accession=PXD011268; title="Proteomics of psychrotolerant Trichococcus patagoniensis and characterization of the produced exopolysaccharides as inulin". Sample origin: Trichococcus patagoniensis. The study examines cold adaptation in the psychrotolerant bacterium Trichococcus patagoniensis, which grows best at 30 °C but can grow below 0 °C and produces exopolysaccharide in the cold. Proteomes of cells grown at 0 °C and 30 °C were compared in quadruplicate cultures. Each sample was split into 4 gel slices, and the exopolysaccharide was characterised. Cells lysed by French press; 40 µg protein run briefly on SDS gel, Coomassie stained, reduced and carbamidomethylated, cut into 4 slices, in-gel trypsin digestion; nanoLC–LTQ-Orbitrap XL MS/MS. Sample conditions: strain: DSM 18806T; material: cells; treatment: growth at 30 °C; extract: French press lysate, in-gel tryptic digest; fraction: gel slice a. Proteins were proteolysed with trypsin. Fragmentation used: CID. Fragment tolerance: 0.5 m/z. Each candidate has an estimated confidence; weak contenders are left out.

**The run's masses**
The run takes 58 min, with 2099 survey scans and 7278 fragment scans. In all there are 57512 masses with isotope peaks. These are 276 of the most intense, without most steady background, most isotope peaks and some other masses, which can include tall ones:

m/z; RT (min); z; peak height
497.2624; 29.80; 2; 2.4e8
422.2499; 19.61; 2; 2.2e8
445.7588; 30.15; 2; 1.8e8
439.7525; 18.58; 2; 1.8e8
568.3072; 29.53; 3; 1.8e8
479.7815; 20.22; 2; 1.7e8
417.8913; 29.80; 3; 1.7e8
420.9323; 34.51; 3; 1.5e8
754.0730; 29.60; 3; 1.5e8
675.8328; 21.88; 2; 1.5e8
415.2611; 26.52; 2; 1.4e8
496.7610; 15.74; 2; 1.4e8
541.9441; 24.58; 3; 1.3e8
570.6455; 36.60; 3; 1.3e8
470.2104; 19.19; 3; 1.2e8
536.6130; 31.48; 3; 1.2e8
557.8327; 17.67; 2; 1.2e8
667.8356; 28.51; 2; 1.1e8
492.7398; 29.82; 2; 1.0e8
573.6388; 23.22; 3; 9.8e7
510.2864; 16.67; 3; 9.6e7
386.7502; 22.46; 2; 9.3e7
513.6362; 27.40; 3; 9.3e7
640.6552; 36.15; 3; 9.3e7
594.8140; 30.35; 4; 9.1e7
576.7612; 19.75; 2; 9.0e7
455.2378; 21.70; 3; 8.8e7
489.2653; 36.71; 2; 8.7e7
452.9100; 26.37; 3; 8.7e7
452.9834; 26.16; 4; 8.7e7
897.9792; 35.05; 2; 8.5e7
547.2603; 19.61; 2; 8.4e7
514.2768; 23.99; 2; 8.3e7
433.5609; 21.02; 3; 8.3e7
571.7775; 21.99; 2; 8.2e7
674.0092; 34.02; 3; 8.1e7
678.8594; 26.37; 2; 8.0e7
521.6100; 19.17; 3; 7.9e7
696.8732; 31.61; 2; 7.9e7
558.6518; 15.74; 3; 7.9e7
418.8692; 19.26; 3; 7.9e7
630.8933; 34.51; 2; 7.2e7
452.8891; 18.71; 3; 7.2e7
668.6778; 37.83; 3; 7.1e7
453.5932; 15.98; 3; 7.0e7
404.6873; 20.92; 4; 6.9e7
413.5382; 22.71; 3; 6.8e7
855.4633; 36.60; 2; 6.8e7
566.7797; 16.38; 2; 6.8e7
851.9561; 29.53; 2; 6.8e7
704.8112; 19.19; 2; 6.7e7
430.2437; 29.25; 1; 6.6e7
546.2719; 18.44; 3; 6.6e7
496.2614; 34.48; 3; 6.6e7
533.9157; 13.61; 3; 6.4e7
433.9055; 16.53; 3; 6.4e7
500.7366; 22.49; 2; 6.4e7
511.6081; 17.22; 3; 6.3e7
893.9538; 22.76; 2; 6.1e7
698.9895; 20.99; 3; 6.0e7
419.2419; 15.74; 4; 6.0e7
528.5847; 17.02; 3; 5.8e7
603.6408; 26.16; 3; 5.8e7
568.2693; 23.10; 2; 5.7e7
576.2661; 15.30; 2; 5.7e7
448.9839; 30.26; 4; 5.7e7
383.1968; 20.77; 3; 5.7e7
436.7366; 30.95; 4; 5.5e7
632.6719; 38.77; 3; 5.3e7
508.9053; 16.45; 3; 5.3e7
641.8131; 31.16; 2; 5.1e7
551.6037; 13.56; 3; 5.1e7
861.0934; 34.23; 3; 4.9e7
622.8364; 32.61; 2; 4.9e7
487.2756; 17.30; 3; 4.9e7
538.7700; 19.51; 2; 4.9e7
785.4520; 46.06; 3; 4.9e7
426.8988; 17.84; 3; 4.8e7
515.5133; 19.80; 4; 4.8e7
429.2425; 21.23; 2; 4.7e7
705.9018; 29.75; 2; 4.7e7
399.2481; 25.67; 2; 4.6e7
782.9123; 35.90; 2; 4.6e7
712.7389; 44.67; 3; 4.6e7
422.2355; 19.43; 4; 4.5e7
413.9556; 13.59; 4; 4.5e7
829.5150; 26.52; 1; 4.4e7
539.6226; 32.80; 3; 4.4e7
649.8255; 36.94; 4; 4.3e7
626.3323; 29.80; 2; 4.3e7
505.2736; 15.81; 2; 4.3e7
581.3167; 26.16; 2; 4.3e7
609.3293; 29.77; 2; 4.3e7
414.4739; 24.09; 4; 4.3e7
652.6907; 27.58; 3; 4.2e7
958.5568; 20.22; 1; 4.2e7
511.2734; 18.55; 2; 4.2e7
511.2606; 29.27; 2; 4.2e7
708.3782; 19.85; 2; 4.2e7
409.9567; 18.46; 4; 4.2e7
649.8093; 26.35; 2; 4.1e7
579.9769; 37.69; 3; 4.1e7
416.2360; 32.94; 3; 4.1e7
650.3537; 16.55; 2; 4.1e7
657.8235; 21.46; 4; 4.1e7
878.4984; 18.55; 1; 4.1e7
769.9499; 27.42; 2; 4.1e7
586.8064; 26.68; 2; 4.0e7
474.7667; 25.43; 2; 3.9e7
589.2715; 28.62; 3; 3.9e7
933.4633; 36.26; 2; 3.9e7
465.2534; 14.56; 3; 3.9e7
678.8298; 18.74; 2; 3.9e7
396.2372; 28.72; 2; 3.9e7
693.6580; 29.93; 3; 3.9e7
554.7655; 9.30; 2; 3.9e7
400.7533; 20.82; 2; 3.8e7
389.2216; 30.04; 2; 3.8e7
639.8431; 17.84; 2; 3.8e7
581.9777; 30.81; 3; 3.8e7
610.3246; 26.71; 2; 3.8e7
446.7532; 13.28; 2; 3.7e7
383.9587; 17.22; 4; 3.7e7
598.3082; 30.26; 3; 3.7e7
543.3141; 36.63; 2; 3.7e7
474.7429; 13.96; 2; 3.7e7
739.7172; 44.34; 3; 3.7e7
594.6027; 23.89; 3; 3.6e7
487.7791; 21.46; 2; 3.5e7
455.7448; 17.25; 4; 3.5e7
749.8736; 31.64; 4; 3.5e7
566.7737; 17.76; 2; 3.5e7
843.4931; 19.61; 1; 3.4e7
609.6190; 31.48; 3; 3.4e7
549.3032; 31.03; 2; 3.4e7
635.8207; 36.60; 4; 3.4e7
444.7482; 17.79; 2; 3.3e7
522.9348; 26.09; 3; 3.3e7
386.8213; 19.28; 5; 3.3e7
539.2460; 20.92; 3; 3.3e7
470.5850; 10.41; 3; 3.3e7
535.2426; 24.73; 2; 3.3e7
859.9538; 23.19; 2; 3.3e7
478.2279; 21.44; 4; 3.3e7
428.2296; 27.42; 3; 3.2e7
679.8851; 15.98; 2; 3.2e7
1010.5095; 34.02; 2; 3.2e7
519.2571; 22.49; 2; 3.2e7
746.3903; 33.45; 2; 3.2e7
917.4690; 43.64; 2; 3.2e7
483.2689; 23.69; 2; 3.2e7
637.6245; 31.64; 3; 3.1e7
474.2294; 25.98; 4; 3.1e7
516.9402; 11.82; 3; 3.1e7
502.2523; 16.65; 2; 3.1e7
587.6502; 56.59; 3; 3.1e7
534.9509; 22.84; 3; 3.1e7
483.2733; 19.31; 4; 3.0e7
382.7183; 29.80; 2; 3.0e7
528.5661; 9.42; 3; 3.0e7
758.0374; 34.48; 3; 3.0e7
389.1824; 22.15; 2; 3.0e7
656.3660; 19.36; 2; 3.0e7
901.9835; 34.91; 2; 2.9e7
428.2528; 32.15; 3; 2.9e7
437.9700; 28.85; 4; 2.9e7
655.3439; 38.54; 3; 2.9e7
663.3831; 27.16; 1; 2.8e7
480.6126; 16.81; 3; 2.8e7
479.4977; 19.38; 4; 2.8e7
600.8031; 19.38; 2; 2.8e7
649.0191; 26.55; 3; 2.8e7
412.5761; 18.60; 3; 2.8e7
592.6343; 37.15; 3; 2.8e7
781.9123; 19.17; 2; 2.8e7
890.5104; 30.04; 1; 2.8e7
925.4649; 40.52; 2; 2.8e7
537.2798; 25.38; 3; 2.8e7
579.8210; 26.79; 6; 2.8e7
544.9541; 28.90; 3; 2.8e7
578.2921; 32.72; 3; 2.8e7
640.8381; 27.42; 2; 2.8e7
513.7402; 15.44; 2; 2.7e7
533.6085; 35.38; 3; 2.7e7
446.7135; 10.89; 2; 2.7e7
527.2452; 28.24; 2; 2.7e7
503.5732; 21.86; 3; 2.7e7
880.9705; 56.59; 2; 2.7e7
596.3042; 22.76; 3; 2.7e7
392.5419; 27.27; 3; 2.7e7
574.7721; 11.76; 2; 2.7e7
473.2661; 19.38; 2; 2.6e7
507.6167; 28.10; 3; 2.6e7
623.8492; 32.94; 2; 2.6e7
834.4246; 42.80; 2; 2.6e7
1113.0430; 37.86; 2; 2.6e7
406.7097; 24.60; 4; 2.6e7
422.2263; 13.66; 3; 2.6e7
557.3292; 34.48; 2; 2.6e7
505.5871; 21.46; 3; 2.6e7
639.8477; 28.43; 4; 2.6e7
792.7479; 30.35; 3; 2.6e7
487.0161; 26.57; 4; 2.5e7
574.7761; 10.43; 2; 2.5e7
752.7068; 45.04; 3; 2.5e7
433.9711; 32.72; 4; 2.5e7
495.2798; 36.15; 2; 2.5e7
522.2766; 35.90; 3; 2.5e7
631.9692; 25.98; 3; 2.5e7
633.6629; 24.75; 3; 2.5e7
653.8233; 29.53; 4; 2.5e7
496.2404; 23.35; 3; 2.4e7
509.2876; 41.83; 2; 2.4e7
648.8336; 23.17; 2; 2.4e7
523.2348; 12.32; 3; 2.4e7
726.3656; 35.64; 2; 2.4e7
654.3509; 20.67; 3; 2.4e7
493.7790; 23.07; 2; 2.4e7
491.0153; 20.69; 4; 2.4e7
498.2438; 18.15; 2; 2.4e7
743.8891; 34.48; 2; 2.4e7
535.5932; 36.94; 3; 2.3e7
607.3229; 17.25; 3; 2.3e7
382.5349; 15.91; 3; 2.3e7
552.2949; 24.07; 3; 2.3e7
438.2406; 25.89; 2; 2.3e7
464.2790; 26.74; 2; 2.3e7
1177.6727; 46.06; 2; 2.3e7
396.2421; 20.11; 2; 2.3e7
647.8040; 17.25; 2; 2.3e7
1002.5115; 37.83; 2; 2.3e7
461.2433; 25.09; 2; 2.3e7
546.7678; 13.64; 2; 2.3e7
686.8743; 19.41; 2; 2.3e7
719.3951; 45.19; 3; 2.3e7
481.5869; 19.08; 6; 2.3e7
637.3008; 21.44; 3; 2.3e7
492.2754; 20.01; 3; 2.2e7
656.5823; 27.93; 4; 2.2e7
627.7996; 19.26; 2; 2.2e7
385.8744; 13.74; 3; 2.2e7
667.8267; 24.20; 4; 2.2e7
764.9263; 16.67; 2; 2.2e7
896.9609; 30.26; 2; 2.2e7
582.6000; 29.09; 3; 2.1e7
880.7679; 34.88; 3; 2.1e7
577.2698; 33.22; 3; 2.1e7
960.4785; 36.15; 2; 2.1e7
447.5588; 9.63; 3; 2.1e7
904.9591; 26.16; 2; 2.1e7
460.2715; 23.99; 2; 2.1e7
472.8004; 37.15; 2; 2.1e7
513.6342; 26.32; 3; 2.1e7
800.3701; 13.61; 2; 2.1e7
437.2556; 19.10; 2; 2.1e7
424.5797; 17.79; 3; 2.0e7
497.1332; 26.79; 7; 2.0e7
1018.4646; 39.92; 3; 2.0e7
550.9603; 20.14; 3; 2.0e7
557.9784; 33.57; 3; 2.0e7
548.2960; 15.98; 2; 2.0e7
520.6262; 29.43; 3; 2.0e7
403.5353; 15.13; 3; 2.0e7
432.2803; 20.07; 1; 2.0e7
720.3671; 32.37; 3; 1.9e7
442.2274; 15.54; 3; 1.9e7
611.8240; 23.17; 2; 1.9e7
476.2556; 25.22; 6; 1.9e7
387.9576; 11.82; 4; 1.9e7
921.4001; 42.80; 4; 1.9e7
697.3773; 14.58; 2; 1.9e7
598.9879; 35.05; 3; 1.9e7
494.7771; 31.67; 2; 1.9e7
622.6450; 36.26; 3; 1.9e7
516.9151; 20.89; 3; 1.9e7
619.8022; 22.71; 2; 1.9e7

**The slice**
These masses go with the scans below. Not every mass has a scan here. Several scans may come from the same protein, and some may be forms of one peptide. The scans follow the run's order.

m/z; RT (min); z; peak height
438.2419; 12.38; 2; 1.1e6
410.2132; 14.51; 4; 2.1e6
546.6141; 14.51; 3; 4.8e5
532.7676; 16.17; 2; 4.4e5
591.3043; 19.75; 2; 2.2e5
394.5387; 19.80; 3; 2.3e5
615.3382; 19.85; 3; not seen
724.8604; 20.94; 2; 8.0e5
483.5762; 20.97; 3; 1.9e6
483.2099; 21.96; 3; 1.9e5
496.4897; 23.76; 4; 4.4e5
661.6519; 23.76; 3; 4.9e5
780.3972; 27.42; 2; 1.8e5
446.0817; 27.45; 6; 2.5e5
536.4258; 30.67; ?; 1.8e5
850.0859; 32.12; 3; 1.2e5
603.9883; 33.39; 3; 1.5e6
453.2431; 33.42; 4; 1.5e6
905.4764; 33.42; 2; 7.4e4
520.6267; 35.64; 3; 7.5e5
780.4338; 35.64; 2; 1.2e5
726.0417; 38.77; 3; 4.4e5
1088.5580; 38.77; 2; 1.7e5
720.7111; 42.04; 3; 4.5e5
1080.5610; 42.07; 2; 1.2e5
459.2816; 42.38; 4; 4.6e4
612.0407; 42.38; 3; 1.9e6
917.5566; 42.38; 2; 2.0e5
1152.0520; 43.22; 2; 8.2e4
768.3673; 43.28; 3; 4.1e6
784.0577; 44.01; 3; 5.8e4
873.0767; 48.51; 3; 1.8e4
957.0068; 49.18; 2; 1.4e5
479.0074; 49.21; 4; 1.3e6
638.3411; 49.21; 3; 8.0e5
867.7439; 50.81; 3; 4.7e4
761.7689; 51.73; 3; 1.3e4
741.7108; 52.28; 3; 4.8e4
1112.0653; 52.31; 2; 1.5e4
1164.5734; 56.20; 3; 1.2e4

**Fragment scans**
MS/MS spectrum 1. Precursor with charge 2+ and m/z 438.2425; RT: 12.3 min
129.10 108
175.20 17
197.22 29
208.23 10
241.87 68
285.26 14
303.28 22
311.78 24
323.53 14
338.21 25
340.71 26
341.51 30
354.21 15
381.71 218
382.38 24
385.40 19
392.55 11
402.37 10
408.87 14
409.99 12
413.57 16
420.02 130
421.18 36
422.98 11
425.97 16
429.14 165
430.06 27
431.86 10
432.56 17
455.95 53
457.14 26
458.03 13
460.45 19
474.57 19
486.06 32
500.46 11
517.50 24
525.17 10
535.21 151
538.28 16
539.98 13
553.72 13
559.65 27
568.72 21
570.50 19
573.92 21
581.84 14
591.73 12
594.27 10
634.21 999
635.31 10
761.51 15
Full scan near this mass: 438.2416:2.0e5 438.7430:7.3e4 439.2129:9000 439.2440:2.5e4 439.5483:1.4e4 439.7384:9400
Peak annotations: 420.02 [y3], 535.21 [y4], 634.21 [y5], 381.71 [y6^2], 429.14 [precursor-H2O^2], 421.18 [y3 iso1], 635.31 [y5 iso1]
Putative IDs:
1. IKVDNMR: 0.99
From: DhaL domain-containing protein (C8U37_12628, A0A2T5IAE7)

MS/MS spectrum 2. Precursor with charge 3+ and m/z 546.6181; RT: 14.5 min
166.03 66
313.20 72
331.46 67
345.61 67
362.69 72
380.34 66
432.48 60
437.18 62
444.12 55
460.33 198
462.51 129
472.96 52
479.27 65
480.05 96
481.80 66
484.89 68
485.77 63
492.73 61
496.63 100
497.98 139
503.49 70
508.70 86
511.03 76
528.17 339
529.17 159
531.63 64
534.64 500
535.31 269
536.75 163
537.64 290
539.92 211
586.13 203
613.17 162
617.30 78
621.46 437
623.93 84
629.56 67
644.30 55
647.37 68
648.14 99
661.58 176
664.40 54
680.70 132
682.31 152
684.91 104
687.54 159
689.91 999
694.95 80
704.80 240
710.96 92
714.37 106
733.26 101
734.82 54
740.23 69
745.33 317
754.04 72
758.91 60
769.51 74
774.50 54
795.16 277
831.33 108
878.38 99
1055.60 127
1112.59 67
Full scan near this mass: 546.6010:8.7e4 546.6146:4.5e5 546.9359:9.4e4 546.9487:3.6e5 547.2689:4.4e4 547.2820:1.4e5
Peak annotations: 586.13 [y6], 714.37 [y7], 1055.60 [y10], 528.17 [y10^2], 621.46 [y12^2], 689.91 [y13^2], 460.33 [y13^3], 754.04 [y14^2], 682.31 [b6], 795.16 [b7], 462.51 [b8^2], 648.14 [b12^2], 497.98 [b14^3], 745.33 [y14-NH3^2 or y14-H2O^2]
Putative IDs:
1. MQHDAVLEKGDAPVK: 0.99
From: DhaL domain-containing protein (C8U37_12628, A0A2T5IAE7)

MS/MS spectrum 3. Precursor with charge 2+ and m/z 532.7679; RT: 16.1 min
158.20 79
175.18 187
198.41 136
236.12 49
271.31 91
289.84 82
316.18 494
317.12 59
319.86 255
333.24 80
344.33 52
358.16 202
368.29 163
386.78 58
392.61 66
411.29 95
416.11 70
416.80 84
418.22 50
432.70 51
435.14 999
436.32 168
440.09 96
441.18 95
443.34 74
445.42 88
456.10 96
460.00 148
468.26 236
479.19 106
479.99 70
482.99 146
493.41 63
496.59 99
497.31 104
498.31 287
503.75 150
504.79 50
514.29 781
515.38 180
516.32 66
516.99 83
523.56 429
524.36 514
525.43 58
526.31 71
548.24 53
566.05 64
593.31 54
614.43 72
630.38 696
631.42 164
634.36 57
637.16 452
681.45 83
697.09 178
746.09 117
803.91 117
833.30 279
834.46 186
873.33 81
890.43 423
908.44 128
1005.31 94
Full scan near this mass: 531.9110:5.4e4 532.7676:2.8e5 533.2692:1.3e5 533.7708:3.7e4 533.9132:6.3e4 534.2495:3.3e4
Peak annotations: 175.18 [y1], 630.38 [y6], 908.44 [y8], 435.14 [b3], 566.05 [b4], 637.16 [b5], 833.30 [b7], 890.43 [b8], 158.20 [y1-NH3], 411.29 [y4-NH3], 418.22 [b3-NH3], 548.24 [b4-H2O], 873.33 [b8-NH3], 523.56 [precursor-H2O^2], 436.32 [b3 iso1], 631.42 [y6 iso1], 834.46 [b7 iso1]
Putative IDs:
1. RYDMAPVGR: 0.99
From: DNA-directed RNA polymerase subunit beta (rpoB, A0A2T5IJE2)

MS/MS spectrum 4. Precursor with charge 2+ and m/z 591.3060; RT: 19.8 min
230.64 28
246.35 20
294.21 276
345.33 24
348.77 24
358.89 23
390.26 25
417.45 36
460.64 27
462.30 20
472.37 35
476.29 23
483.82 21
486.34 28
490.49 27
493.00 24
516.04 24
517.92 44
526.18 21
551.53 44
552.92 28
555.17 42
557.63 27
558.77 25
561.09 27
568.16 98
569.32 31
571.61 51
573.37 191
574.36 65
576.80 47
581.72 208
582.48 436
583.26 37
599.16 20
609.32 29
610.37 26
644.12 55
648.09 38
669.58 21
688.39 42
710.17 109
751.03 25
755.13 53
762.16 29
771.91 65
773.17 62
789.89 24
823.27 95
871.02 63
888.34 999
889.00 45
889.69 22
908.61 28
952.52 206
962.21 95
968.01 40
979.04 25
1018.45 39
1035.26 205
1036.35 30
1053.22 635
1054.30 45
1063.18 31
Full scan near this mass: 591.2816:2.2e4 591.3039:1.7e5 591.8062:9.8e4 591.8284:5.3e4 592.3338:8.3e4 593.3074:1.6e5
Peak annotations: 294.21 [y2], 710.17 [y6], 823.27 [y7], 952.52 [y8], 1053.22 [y9], 573.37 [b5], 644.12 [b6], 773.17 [b7], 888.34 [b8], 1035.26 [b9], 555.17 [b5-H2O], 582.48 [precursor-H2O^2], 574.36 [b5 iso1], 1054.30 [y9 iso1]
Putative IDs:
1. KTELTAEDFK: 0.99
From: DhaL domain-containing protein (C8U37_12628, A0A2T5IAE7)

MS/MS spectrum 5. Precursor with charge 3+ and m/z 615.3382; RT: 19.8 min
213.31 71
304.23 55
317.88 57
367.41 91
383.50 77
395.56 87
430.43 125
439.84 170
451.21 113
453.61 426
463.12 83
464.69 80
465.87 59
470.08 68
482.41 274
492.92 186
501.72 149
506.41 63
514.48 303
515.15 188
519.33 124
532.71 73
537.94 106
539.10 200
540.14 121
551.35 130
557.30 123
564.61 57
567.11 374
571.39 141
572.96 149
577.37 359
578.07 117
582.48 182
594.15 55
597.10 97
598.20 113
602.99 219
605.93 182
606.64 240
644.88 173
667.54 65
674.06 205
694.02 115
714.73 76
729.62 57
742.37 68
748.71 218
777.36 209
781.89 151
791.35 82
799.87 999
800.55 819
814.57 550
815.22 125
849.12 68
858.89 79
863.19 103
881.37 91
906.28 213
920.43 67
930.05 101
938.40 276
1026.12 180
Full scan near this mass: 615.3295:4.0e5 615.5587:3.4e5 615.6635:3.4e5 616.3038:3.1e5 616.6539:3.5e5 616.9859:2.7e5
Peak annotations: 881.37 [y9], 938.40 [y10], 470.08 [y10^2], 714.73 [y14^2], 514.48 [y15^3], 814.57 [y16^2], 577.37 [y17^3], 304.23 [b3], 453.61 [b8^2], 482.41 [b9^2], 674.06 [b14^2], 742.37 [b15^2], 799.87 [b16^2], 920.43 [y10-H2O]
Putative IDs:
1. DTSLRVPHGGGGIVHDVK: 0.90
From: DNA-directed RNA polymerase subunit beta (rpoB, A0A2T5IJE2)

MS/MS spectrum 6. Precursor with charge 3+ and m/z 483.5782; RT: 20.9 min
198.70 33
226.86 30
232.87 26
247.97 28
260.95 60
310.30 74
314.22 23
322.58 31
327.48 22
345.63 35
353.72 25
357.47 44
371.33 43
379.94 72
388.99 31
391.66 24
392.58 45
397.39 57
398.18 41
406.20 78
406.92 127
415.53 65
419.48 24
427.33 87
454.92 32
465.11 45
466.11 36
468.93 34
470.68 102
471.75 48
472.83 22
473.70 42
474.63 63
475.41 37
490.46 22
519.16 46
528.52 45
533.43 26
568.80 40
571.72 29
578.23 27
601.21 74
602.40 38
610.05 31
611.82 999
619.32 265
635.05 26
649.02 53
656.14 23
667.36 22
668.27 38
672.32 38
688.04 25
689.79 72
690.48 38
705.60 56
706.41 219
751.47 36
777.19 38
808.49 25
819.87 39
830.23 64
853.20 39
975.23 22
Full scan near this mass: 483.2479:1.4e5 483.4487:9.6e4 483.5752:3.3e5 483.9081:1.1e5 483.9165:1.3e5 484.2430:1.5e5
Peak annotations: 619.32 [y5], 690.48 [y6], 470.68 [y8^2], 672.32 [b6], 830.23 [b8], 611.82 [y11-H2O^2], 406.92 [b8-H2O^2]
Putative IDs:
1. AHDANYSAPIYVK: 0.98
From: DNA-directed RNA polymerase subunit beta (rpoB, A0A2T5IJE2)

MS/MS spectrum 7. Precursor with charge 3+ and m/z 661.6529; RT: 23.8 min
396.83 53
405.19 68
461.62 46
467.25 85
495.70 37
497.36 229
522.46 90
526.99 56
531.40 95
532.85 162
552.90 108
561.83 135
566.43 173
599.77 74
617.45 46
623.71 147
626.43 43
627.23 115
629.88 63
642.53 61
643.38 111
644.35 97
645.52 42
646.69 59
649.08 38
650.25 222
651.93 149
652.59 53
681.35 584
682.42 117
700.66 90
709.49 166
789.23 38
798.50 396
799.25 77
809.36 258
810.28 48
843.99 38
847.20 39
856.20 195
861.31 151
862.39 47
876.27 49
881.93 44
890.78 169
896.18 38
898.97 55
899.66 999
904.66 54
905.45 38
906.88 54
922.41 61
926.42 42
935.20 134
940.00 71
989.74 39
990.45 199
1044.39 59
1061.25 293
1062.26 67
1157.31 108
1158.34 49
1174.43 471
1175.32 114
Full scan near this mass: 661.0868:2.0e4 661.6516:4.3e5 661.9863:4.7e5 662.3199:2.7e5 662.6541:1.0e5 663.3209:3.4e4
Peak annotations: 467.25 [y3], 566.43 [y4], 681.35 [y5], 809.36 [y6], 405.19 [y6^2], 922.41 [y7], 497.36 [y8^2], 561.83 [y9^2], 626.43 [y10^2], 798.50 [y13^2], 532.85 [y13^3], 856.20 [y14^2], 899.66 [y15^2], 935.20 [y16^2], 623.71 [y16^3], 861.31 [b8], 990.45 [b9], 495.70 [b9^2], 1061.25 [b10], 531.40 [b10^2], 1174.43 [b11], 651.93 [b12^2], 709.49 [b13^2], 552.90 [y9-H2O^2], 522.46 [b10-H2O^2], 682.42 [y5 iso1], 810.28 [y6 iso1], 862.39 [b8 iso1], 1062.26 [b10 iso1], 1175.32 [b11 iso1]
Putative IDs:
1. NASDSRTEEALKDVYER: 0.99
From: DNA-directed RNA polymerase subunit beta (rpoB, A0A2T5IJE2)

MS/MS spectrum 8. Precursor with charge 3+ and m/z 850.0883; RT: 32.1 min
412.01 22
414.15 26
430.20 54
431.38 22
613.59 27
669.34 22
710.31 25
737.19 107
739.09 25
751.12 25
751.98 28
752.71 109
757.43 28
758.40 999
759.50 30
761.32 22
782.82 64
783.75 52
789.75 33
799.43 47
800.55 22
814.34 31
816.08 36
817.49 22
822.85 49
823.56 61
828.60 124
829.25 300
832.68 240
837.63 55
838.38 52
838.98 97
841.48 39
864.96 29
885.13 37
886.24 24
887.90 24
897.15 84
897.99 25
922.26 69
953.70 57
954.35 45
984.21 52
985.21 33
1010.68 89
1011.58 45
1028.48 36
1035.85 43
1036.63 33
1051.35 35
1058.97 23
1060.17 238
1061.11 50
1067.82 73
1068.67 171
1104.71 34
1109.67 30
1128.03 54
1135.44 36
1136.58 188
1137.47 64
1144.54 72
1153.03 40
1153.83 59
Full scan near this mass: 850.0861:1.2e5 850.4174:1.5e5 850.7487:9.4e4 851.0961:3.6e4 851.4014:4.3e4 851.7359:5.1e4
Peak annotations: 430.20 [y4], 832.68 [y14^2], 897.15 [y15^2], 1010.68 [y17^2], 1136.58 [y19^2], 758.40 [y19^3], 414.15 [b3], 1060.17 [b17^2]
Putative IDs:
1. YIHDNLEVPIERVDYM(+15.99)DVSPK: 0.99
From: DNA-directed RNA polymerase subunit beta (rpoB, A0A2T5IJE2)

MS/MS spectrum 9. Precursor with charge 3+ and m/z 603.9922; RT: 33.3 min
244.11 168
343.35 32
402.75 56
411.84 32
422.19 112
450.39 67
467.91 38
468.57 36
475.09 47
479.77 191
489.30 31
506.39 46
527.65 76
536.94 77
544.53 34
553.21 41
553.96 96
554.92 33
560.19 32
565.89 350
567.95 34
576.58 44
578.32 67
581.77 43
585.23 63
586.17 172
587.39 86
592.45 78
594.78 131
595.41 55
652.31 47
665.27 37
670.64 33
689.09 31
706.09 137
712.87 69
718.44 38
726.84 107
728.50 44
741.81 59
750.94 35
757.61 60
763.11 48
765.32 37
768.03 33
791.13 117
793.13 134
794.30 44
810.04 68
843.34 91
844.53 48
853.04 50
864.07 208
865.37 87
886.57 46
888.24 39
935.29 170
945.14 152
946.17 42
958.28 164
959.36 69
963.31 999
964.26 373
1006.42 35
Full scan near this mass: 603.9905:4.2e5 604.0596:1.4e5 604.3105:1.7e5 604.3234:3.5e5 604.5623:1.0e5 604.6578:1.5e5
Peak annotations: 450.39 [y3], 578.32 [y4], 726.84 [y11^2], 791.13 [y13^2], 565.89 [y14^3], 586.17 [b6], 1006.42 [b9]
Putative IDs:
1. DNGALDKYEIIKFQR: 0.90
From: DNA-directed RNA polymerase subunit beta (rpoB, A0A2T5IJE2)

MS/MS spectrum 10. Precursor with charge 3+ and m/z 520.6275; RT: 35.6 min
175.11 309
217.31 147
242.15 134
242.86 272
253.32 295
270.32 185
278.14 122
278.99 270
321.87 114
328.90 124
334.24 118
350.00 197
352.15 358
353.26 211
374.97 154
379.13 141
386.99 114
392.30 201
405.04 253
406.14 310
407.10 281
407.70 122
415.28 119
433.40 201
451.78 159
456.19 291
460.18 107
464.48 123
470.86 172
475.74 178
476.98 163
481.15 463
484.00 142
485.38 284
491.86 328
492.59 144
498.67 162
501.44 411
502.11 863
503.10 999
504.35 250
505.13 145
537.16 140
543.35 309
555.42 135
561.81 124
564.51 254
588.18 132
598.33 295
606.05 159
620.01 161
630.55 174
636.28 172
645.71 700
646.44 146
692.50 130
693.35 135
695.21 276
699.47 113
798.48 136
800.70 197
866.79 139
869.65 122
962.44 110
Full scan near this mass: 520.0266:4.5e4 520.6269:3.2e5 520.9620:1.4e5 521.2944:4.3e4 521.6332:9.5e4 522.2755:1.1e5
Peak annotations: 175.11 [y1], 692.50 [y5], 645.71 [y11^2], 270.32 [b2], 456.19 [b4], 321.87 [b6^2], 620.01 [b11^2], 693.35 [b12^2], 242.15 [a2]
Putative IDs:
1. IRSVGELLQNQFR: 0.95
From: DNA-directed RNA polymerase subunit beta (rpoB, A0A2T5IJE2)

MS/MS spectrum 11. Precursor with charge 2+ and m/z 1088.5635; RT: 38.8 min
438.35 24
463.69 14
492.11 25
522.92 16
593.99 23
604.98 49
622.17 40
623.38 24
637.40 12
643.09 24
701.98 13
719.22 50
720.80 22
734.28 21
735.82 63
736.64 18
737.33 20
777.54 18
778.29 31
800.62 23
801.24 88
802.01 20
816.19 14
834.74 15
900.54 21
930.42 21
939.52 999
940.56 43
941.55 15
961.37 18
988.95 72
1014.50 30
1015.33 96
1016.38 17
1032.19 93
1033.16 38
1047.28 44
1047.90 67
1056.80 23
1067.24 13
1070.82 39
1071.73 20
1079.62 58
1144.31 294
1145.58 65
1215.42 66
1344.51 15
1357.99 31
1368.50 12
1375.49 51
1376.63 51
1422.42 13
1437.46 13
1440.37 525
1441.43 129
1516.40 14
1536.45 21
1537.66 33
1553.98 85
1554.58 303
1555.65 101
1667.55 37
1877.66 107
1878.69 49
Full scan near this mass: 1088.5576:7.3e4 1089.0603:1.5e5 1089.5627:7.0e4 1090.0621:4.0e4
Peak annotations: 643.09 [y5], 801.24 [y7], 1047.28 [y9], 1144.31 [y10], 1215.42 [y11], 1440.37 [y13], 720.80 [y13^2], 1554.58 [y14], 1667.55 [y15], 1877.66 [y17], 939.52 [y17^2], 988.95 [y18^2], 622.17 [b6], 961.37 [b9], 1032.19 [b10], 1375.49 [b13], 1536.45 [y14-H2O], 930.42 [y17-H2O^2], 492.11 [b5-NH3], 604.98 [b6-NH3], 719.22 [b7-NH3], 1014.50 [b10-H2O], 1015.33 [b10-NH3 or y19-H2O^2], 1033.16 [b10 iso1], 1376.63 [b13 iso1], 1441.43 [y13 iso1], 1555.65 [y14 iso1], 1878.69 [y17 iso1]
Putative IDs:
1. QAVPLINPQAPFVGTGM(+15.99)EYK: 0.99
From: DNA-directed RNA polymerase subunit beta (rpoB, A0A2T5IJE2)

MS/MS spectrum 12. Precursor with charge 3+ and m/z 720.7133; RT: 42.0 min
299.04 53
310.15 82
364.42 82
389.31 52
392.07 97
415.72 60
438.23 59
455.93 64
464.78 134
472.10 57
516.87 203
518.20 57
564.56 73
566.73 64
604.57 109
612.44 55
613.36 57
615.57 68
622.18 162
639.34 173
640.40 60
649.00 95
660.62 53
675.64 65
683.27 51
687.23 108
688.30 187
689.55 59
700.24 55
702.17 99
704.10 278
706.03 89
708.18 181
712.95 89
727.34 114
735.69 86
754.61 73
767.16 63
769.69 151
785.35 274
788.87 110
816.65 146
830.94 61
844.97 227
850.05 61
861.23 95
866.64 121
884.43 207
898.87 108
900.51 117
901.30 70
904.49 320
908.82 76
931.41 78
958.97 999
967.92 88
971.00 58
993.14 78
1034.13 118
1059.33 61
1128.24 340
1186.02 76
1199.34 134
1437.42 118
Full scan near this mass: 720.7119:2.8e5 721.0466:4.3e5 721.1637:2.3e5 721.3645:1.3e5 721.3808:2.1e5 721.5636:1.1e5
Compared with scan 11, the neutral mass is about 15.99 Da lighter. Recurring here: scan 11's b6. Shifted by that mass, divided by the ion's charge: scan 11's y7 to 785.35, y10 to 1128.24, y11 to 1199.34, y13^2 to 712.95, y17^2 to 931.41.
Peak annotations: 310.15 [y2], 364.42 [y6^2], 785.35 [y7], 884.43 [y8], 1128.24 [y10], 564.56 [y10^2], 1199.34 [y11], 712.95 [y13^2], 769.69 [y14^2], 931.41 [y17^2], 299.04 [b3], 622.18 [b6], 516.87 [b10^2], 639.34 [b12^2], 688.30 [b13^2], 861.23 [b17^2]
Putative IDs:
1. QAVPLINPQAPFVGTGMEYK: 0.90
From: DNA-directed RNA polymerase subunit beta (rpoB, A0A2T5IJE2)

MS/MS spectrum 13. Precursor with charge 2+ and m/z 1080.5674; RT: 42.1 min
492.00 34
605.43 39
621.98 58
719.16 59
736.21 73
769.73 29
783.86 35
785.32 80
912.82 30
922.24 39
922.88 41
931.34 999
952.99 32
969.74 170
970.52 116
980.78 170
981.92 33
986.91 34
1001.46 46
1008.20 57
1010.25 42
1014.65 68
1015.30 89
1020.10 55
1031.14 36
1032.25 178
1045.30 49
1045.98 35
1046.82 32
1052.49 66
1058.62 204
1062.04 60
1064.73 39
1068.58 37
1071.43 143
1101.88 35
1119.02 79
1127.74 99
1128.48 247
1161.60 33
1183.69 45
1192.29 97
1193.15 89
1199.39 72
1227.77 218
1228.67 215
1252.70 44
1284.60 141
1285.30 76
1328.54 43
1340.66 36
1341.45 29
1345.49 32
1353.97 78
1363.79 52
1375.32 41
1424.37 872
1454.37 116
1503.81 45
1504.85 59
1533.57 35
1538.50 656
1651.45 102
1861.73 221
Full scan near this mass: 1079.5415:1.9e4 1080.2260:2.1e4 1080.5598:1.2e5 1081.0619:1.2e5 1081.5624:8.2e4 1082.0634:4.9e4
The same neutral mass as scan 12, at another charge and at about the same time. Shared peaks include scan 12's y7, y10, y11, y14^2 and y17^2.
Peak annotations: 785.32 [y7], 1031.14 [y9], 1128.48 [y10], 1199.39 [y11], 1424.37 [y13], 1538.50 [y14], 769.73 [y14^2], 1651.45 [y15], 1861.73 [y17], 931.34 [y17^2], 980.78 [y18^2], 736.21 [b7], 1032.25 [b10], 1533.57 [b15], 492.00 [b5-NH3], 719.16 [b7-NH3], 1015.30 [b10-NH3], 1071.43 [precursor-H2O^2]
Putative IDs:
1. QAVPLINPQAPFVGTGMEYK: 0.99
From: DNA-directed RNA polymerase subunit beta (rpoB, A0A2T5IJE2)

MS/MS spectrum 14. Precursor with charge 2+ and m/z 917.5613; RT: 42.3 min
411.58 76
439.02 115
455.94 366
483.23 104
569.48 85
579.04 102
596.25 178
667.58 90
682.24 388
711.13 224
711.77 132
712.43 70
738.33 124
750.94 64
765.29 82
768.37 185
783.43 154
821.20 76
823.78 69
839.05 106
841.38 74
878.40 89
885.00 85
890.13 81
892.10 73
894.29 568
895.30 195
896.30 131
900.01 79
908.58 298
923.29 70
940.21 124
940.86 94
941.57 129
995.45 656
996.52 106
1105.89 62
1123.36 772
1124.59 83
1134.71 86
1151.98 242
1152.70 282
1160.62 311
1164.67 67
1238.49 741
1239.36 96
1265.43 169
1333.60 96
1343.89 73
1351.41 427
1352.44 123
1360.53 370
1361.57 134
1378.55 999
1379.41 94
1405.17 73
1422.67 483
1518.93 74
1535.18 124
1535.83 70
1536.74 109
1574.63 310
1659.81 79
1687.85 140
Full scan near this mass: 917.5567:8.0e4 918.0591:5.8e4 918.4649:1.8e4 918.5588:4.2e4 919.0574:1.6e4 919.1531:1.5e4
Peak annotations: 455.94 [y4], 682.24 [y6], 894.29 [y8], 995.45 [y9], 1123.36 [y10], 1238.49 [y11], 1351.41 [y12], 1422.67 [y13], 711.77 [y13^2], 1535.83 [y14], 768.37 [y14^2], 483.23 [b5], 596.25 [b6], 711.13 [b7], 839.05 [b8], 940.21 [b9], 1265.43 [b12], 1378.55 [b13], 738.33 [b14^2], 1574.63 [b15], 1687.85 [b16], 1333.60 [y12-H2O], 579.04 [b6-NH3], 821.20 [b8-H2O], 923.29 [b9-NH3], 1360.53 [b13-H2O], 1659.81 [a16], 908.58 [precursor-H2O^2], 895.30 [y8 iso1], 996.52 [y9 iso1], 1239.36 [y11 iso1], 1352.44 [y12 iso1], 1379.41 [b13 iso1]
Putative IDs:
1. VAQIALDKTPDLLPVLK: 0.99
From: DhaL domain-containing protein (C8U37_12628, A0A2T5IAE7)

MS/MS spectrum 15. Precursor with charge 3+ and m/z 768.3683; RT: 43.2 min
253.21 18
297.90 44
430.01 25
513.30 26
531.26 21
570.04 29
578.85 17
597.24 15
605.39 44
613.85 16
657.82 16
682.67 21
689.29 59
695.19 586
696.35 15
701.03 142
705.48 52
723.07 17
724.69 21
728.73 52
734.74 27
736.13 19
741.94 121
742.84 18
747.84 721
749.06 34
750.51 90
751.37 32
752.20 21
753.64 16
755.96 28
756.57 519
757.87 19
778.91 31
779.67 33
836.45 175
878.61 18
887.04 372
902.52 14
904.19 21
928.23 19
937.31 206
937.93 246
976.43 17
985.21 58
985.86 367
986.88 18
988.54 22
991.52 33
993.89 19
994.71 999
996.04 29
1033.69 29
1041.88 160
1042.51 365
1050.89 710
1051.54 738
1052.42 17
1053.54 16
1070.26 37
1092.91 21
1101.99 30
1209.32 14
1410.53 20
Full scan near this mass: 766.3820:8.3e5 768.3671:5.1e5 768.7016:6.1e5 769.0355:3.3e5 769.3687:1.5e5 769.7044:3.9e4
Peak annotations: 991.52 [y9], 570.04 [y10^2], 605.39 [y11^2], 705.48 [y13^2], 778.91 [y14^2], 836.45 [y15^2], 887.04 [y16^2], 937.93 [y17^2], 994.71 [y18^2], 1050.89 [y19^2], 734.74 [y20^3], 531.26 [b5], 750.51 [y7-NH3], 1041.88 [y19-H2O^2], 513.30 [b5-H2O], 988.54 [b19-H2O^2], 751.37 [y7-NH3 iso1]
Putative IDs:
1. TTLNTTDFAEAFSHGVETAYK: 0.99
From: DhaL domain-containing protein (C8U37_12628, A0A2T5IAE7)

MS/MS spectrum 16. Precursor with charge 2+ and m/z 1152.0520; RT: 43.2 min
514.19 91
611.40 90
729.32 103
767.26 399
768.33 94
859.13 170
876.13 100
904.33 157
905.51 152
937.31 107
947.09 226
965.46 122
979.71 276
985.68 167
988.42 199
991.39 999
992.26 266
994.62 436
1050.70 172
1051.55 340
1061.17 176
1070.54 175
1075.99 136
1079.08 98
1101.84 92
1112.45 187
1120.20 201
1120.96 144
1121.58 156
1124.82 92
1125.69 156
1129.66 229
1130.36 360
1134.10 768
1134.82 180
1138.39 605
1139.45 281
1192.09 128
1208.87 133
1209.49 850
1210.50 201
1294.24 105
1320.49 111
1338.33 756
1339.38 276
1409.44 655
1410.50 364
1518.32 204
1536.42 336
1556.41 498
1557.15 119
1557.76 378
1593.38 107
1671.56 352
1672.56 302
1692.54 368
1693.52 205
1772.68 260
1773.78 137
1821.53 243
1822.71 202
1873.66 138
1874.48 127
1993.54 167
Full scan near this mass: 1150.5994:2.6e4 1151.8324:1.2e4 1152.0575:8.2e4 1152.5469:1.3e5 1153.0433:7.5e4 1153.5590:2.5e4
The same neutral mass as scan 15, at another charge and at about the same time. The peaks in common include that scan's y9, y18^2 and y19^2.
Peak annotations: 767.26 [y7], 904.33 [y8], 991.39 [y9], 1138.39 [y10], 1209.49 [y11], 1338.33 [y12], 1409.44 [y13], 1556.41 [y14], 1671.56 [y15], 1772.68 [y16], 1873.66 [y17], 994.62 [y18^2], 1050.70 [y19^2], 965.46 [b9], 1536.42 [b14], 1593.38 [b15], 1692.54 [b16], 1821.53 [b17], 1993.54 [b19], 1079.08 [b20^2], 1320.49 [y12-H2O], 514.19 [b5-NH3], 729.32 [b7-H2O], 876.13 [b8-H2O], 947.09 [b9-H2O], 937.31 [a9 or y17^2], 768.33 [y7 iso1], 992.26 [y9 iso1], 1139.45 [y10 iso1], 1210.50 [y11 iso1], 1339.38 [y12 iso1], 1410.50 [y13 iso1], 1672.56 [y15 iso1], 1693.52 [b16 iso1], 1773.78 [y16 iso1], 1822.71 [b17 iso1], 1874.48 [y17 iso1]
Putative IDs:
1. TTLNTTDFAEAFSHGVETAYK: 0.99
From: DhaL domain-containing protein (C8U37_12628, A0A2T5IAE7)

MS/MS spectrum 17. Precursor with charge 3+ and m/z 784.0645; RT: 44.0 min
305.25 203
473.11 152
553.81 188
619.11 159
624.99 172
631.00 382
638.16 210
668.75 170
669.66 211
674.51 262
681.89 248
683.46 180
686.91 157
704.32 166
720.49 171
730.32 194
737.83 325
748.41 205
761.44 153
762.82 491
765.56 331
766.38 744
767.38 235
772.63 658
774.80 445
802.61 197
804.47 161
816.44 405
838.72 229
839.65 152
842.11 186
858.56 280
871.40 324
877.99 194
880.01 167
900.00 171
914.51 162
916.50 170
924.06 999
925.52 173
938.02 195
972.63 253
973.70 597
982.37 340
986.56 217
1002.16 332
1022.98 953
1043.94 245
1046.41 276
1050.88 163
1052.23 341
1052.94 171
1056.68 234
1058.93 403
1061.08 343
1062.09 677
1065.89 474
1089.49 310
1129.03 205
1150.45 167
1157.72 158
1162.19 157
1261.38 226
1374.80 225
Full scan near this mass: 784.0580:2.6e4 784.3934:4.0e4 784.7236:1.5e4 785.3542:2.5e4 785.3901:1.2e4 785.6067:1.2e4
Peak annotations: 305.25 [y3], 816.44 [y8], 1089.49 [y11], 730.32 [y15^2], 1062.09 [y21^2], 1261.38 [b12], 631.00 [b12^2], 973.70 [b19^2], 1058.93 [b21^2], 683.46 [y7-H2O]
Putative IDs:
1. NIFMAADQAAEVSDADVVVVASK: 0.90
From: DhaL domain-containing protein (C8U37_12628, A0A2T5IAE7)

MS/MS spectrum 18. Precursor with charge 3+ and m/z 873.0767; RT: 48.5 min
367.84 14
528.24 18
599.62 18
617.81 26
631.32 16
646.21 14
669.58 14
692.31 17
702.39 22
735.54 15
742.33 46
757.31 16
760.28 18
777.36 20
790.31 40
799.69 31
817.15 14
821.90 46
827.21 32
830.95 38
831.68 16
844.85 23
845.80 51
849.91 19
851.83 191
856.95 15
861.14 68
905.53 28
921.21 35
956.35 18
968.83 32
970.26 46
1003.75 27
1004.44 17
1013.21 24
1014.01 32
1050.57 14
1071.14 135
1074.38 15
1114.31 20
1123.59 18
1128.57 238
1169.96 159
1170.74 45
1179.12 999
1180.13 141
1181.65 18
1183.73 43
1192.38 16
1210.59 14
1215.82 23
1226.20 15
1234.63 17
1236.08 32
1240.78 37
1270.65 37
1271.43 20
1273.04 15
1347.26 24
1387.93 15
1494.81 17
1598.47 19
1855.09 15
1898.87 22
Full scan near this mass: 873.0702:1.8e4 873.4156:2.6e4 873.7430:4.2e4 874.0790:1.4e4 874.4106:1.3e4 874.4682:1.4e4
Peak annotations: 1270.65 [y11], 799.69 [y14^2], 905.53 [y16^2], 970.26 [y17^2], 1013.21 [y18^2], 1071.14 [y19^2], 1128.57 [y20^2], 1179.12 [y21^2], 921.21 [b8], 617.81 [b11^2], 1169.96 [y21-H2O^2]
Putative IDs:
1. M(+15.99)ITDDSEIVTIIFGEDSDEKESK: 0.99
From: DhaL domain-containing protein (C8U37_12628, A0A2T5IAE7)

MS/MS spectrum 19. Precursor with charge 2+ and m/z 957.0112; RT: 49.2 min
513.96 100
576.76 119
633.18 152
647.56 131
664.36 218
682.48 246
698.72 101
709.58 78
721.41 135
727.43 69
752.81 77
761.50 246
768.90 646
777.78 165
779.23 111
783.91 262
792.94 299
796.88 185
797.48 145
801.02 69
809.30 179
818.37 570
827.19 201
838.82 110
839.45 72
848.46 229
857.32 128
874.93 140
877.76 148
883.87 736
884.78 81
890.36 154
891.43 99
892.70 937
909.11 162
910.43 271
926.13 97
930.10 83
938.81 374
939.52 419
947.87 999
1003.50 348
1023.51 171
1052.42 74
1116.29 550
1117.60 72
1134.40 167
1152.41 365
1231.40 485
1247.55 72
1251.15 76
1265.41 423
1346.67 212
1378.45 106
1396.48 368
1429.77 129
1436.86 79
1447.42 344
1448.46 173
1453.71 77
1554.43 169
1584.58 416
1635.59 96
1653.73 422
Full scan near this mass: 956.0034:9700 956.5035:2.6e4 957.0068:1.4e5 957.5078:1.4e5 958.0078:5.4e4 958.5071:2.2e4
Peak annotations: 761.50 [y7], 890.36 [y8], 1003.50 [y9], 1116.29 [y10], 1231.40 [y11], 1346.67 [y12], 1447.42 [y13], 1584.58 [y14], 792.94 [y14^2], 857.32 [y15^2], 892.70 [y16^2], 910.43 [b8], 1023.51 [b9], 1152.41 [b10], 576.76 [b10^2], 1265.41 [b11], 633.18 [b11^2], 1396.48 [b12], 698.72 [b12^2], 1453.71 [b13], 727.43 [b13^2], 1554.43 [b14], 777.78 [b14^2], 1653.73 [b15], 783.91 [y14-H2O^2], 848.46 [y15-H2O^2], 664.36 [b6-H2O], 779.23 [b7-H2O], 1134.40 [b10-H2O], 1247.55 [b11-H2O], 1378.45 [b12-H2O], 1635.59 [b15-H2O], 883.87 [b16^2 or y16-H2O^2], 947.87 [precursor-H2O^2], 891.43 [y8 iso1], 1448.46 [y13 iso1]
Putative IDs:
1. KAEHTDDIIELMGTVLK: 0.99
From: DhaL domain-containing protein (C8U37_12628, A0A2T5IAE7)

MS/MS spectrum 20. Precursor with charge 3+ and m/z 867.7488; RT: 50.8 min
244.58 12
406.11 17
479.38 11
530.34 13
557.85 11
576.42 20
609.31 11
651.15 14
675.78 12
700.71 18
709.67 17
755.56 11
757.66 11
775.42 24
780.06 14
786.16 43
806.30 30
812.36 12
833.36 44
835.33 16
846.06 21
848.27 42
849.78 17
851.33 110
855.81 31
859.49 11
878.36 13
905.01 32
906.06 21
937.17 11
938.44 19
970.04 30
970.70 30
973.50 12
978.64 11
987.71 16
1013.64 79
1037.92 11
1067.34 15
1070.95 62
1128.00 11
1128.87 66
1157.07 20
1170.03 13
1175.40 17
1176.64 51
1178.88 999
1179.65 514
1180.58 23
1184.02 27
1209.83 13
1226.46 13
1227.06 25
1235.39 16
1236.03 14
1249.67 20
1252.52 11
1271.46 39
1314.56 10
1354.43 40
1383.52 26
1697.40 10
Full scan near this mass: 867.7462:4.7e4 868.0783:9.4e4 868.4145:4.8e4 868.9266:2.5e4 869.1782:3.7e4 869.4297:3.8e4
Compared with scan 18, this peptide measures about 15.98 Da lighter. Recurring here: scan 18's y17^2, y18^2, y19^2, y20^2 and y21^2.
Peak annotations: 1383.52 [y12], 970.04 [y17^2], 1013.64 [y18^2], 1070.95 [y19^2], 1128.87 [y20^2], 1178.88 [y21^2], 576.42 [b5]
Putative IDs:
1. MITDDSEIVTIIFGEDSDEKESK: 0.90
From: DhaL domain-containing protein (C8U37_12628, A0A2T5IAE7)

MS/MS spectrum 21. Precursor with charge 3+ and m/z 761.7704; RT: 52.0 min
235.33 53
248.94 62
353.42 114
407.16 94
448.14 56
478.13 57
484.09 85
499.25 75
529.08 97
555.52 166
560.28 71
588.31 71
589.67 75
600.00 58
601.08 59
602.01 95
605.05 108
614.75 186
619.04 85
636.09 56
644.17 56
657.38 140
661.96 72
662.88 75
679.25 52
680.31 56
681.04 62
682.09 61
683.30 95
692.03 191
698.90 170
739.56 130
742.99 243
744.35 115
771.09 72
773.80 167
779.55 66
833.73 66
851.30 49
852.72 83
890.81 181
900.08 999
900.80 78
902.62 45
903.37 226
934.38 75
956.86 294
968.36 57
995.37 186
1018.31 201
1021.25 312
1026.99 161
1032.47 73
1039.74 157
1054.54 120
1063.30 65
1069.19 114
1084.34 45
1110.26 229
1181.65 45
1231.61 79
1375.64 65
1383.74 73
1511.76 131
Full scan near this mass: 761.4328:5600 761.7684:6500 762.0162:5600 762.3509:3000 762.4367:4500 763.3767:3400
Peak annotations: 407.16 [y3], 478.13 [y4], 771.09 [y7], 851.30 [y17^2], 956.86 [y19^2], 484.09 [b4], 744.35 [b6], 1084.34 [b10], 1511.76 [b15], 903.37 [b18^2], 890.81 [y18-H2O^2], 619.04 [b12-H2O^2 or b12-NH3^2], 692.03 [y14^2 or b14^2], 900.08 [y18^2 or y8], 995.37 [b9-H2O or b20^2]
Putative IDs:
1. LEKIPYGVIAVAAGEGVHALFK as its M+1 isotope: 0.99
From: DhaL domain-containing protein (C8U37_12628, A0A2T5IAE7)

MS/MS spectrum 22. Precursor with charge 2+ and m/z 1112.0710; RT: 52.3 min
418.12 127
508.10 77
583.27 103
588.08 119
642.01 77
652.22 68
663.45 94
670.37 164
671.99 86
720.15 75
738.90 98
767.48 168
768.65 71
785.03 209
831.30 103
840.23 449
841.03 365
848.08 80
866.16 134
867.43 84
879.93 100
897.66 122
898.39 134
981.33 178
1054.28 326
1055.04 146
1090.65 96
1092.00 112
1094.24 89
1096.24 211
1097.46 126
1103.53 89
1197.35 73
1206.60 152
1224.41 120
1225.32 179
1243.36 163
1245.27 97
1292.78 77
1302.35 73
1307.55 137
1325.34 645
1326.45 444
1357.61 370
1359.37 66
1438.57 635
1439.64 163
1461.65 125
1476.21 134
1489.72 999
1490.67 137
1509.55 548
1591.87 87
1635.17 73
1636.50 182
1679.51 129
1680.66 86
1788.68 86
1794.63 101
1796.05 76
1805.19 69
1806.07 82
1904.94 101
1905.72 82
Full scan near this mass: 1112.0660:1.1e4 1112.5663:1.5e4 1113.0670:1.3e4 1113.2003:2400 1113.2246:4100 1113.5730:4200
Peak annotations: 418.12 [y4], 588.08 [y6], 866.16 [y8], 1096.24 [y10], 1224.41 [y11], 1325.34 [y12], 663.45 [y12^2], 1438.57 [y13], 720.15 [y13^2], 1509.55 [y14], 1679.51 [y16], 840.23 [y16^2], 1794.63 [y17], 897.66 [y17^2], 1054.28 [y20^2], 785.03 [b8], 898.39 [b9], 1357.61 [b13], 1904.94 [b18], 848.08 [y8-H2O], 831.30 [y16-H2O^2], 583.27 [b6-H2O], 1225.32 [b12-NH3], 1788.68 [b17-NH3], 981.33 [y9 or b10-H2O], 1326.45 [y12 iso1], 1439.64 [y13 iso1], 1680.66 [y16 iso1]
Putative IDs:
1. DTVIDGLAITKDDFMGIVDGK: 0.99
From: DhaL domain-containing protein (C8U37_12628, A0A2T5IAE7)

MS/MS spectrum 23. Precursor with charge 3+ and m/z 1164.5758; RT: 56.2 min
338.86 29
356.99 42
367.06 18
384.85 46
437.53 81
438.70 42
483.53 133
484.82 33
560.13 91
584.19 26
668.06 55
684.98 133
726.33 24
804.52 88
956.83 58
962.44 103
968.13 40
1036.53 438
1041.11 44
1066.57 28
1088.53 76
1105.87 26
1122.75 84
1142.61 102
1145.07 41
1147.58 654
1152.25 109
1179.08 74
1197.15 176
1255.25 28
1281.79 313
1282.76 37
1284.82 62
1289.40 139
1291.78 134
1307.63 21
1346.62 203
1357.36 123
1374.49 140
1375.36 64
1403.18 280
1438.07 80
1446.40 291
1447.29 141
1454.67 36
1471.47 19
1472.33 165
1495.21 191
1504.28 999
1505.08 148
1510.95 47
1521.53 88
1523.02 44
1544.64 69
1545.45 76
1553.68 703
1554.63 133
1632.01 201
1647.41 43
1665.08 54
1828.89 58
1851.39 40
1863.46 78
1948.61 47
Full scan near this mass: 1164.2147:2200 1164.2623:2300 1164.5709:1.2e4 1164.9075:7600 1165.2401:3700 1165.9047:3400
Peak annotations: 1521.53 [y14], 1147.58 [y20^2], 1197.15 [y21^2], 1281.79 [y23^2], 1346.62 [y24^2], 1403.18 [y26^2], 1446.40 [y27^2], 1504.28 [y28^2], 1553.68 [y29^2], 1036.53 [y29^3], 1632.01 [y31^2], 1088.53 [y31^3], 1495.21 [y28-H2O^2], 367.06 [b4-H2O], 1374.49 [y13 or y25^2], 1438.07 [y27-H2O^2 or y27-NH3^2]
Putative IDs:
1. EVGVVDSGGQGLVYIYEGFM(+15.99)ESLTGEKVPSAEK as its M+1 isotope: 0.85
From: DhaL domain-containing protein (C8U37_12628, A0A2T5IAE7)

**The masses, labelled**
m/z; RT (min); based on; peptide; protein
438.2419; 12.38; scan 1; IKVDNMR; DhaL domain-containing protein (A0A2T5IAE7)
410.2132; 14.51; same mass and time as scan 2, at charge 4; MQHDAVLEKGDAPVK; DhaL domain-containing protein (A0A2T5IAE7)
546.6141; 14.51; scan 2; MQHDAVLEKGDAPVK; DhaL domain-containing protein (A0A2T5IAE7)
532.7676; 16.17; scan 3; RYDMAPVGR; rpoB
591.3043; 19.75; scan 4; KTELTAEDFK; DhaL domain-containing protein (A0A2T5IAE7)
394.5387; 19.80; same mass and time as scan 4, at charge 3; KTELTAEDFK; DhaL domain-containing protein (A0A2T5IAE7)
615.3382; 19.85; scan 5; DTSLRVPHGGGGIVHDVK; rpoB
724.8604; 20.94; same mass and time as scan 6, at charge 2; AHDANYSAPIYVK; rpoB
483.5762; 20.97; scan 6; AHDANYSAPIYVK; rpoB
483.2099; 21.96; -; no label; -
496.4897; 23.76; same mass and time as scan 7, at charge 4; NASDSRTEEALKDVYER; rpoB
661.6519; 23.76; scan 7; NASDSRTEEALKDVYER; rpoB
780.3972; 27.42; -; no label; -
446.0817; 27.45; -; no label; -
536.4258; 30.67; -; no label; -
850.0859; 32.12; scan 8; YIHDNLEVPIERVDYM(+15.99)DVSPK; rpoB
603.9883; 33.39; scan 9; DNGALDKYEIIKFQR; rpoB
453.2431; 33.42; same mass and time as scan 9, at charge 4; DNGALDKYEIIKFQR; rpoB
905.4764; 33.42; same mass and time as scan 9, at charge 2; DNGALDKYEIIKFQR; rpoB
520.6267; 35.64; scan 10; IRSVGELLQNQFR; rpoB
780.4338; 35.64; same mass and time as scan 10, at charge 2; IRSVGELLQNQFR; rpoB
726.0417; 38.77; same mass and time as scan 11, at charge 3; QAVPLINPQAPFVGTGM(+15.99)EYK; rpoB
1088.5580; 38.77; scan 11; QAVPLINPQAPFVGTGM(+15.99)EYK; rpoB
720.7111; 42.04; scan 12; QAVPLINPQAPFVGTGMEYK; rpoB
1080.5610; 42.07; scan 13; QAVPLINPQAPFVGTGMEYK; rpoB
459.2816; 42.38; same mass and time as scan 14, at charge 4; VAQIALDKTPDLLPVLK; DhaL domain-containing protein (A0A2T5IAE7)
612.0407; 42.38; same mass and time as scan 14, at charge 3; VAQIALDKTPDLLPVLK; DhaL domain-containing protein (A0A2T5IAE7)
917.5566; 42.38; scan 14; VAQIALDKTPDLLPVLK; DhaL domain-containing protein (A0A2T5IAE7)
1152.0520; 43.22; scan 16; TTLNTTDFAEAFSHGVETAYK; DhaL domain-containing protein (A0A2T5IAE7)
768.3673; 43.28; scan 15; TTLNTTDFAEAFSHGVETAYK; DhaL domain-containing protein (A0A2T5IAE7)
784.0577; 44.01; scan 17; NIFMAADQAAEVSDADVVVVASK; DhaL domain-containing protein (A0A2T5IAE7)
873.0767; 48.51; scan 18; M(+15.99)ITDDSEIVTIIFGEDSDEKESK; DhaL domain-containing protein (A0A2T5IAE7)
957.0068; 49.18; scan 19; KAEHTDDIIELMGTVLK; DhaL domain-containing protein (A0A2T5IAE7)
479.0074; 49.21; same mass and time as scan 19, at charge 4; KAEHTDDIIELMGTVLK; DhaL domain-containing protein (A0A2T5IAE7)
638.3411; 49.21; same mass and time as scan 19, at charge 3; KAEHTDDIIELMGTVLK; DhaL domain-containing protein (A0A2T5IAE7)
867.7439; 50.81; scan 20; MITDDSEIVTIIFGEDSDEKESK; DhaL domain-containing protein (A0A2T5IAE7)
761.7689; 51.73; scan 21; LEKIPYGVIAVAAGEGVHALFK as its M+1 isotope; DhaL domain-containing protein (A0A2T5IAE7)
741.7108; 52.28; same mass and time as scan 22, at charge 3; DTVIDGLAITKDDFMGIVDGK; DhaL domain-containing protein (A0A2T5IAE7)
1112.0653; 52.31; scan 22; DTVIDGLAITKDDFMGIVDGK; DhaL domain-containing protein (A0A2T5IAE7)
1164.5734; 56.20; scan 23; EVGVVDSGGQGLVYIYEGFM(+15.99)ESLTGEKVPSAEK as its M+1 isotope; DhaL domain-containing protein (A0A2T5IAE7)

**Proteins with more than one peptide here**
- Scans 1, 2, 4, 14, 15, 16, 17, 18, 19, 20, 21, 22 and 23: 11 peptides of DhaL domain-containing protein (C8U37_12628, A0A2T5IAE7). These scans cover residues 3-12, 103-123, 147-213, 313-334, 336-357, 398-420, 463-483 and 502-524 of its 556 residues.
- Scans 3, 5, 6, 7, 8, 9, 10, 11, 12 and 13: 8 peptides of DNA-directed RNA polymerase subunit beta (rpoB, A0A2T5IJE2). These scans cover residues 83-95, 228-244, 269-277, 413-425, 600-620, 650-669, 699-713 and 870-887 of its 1175 residues.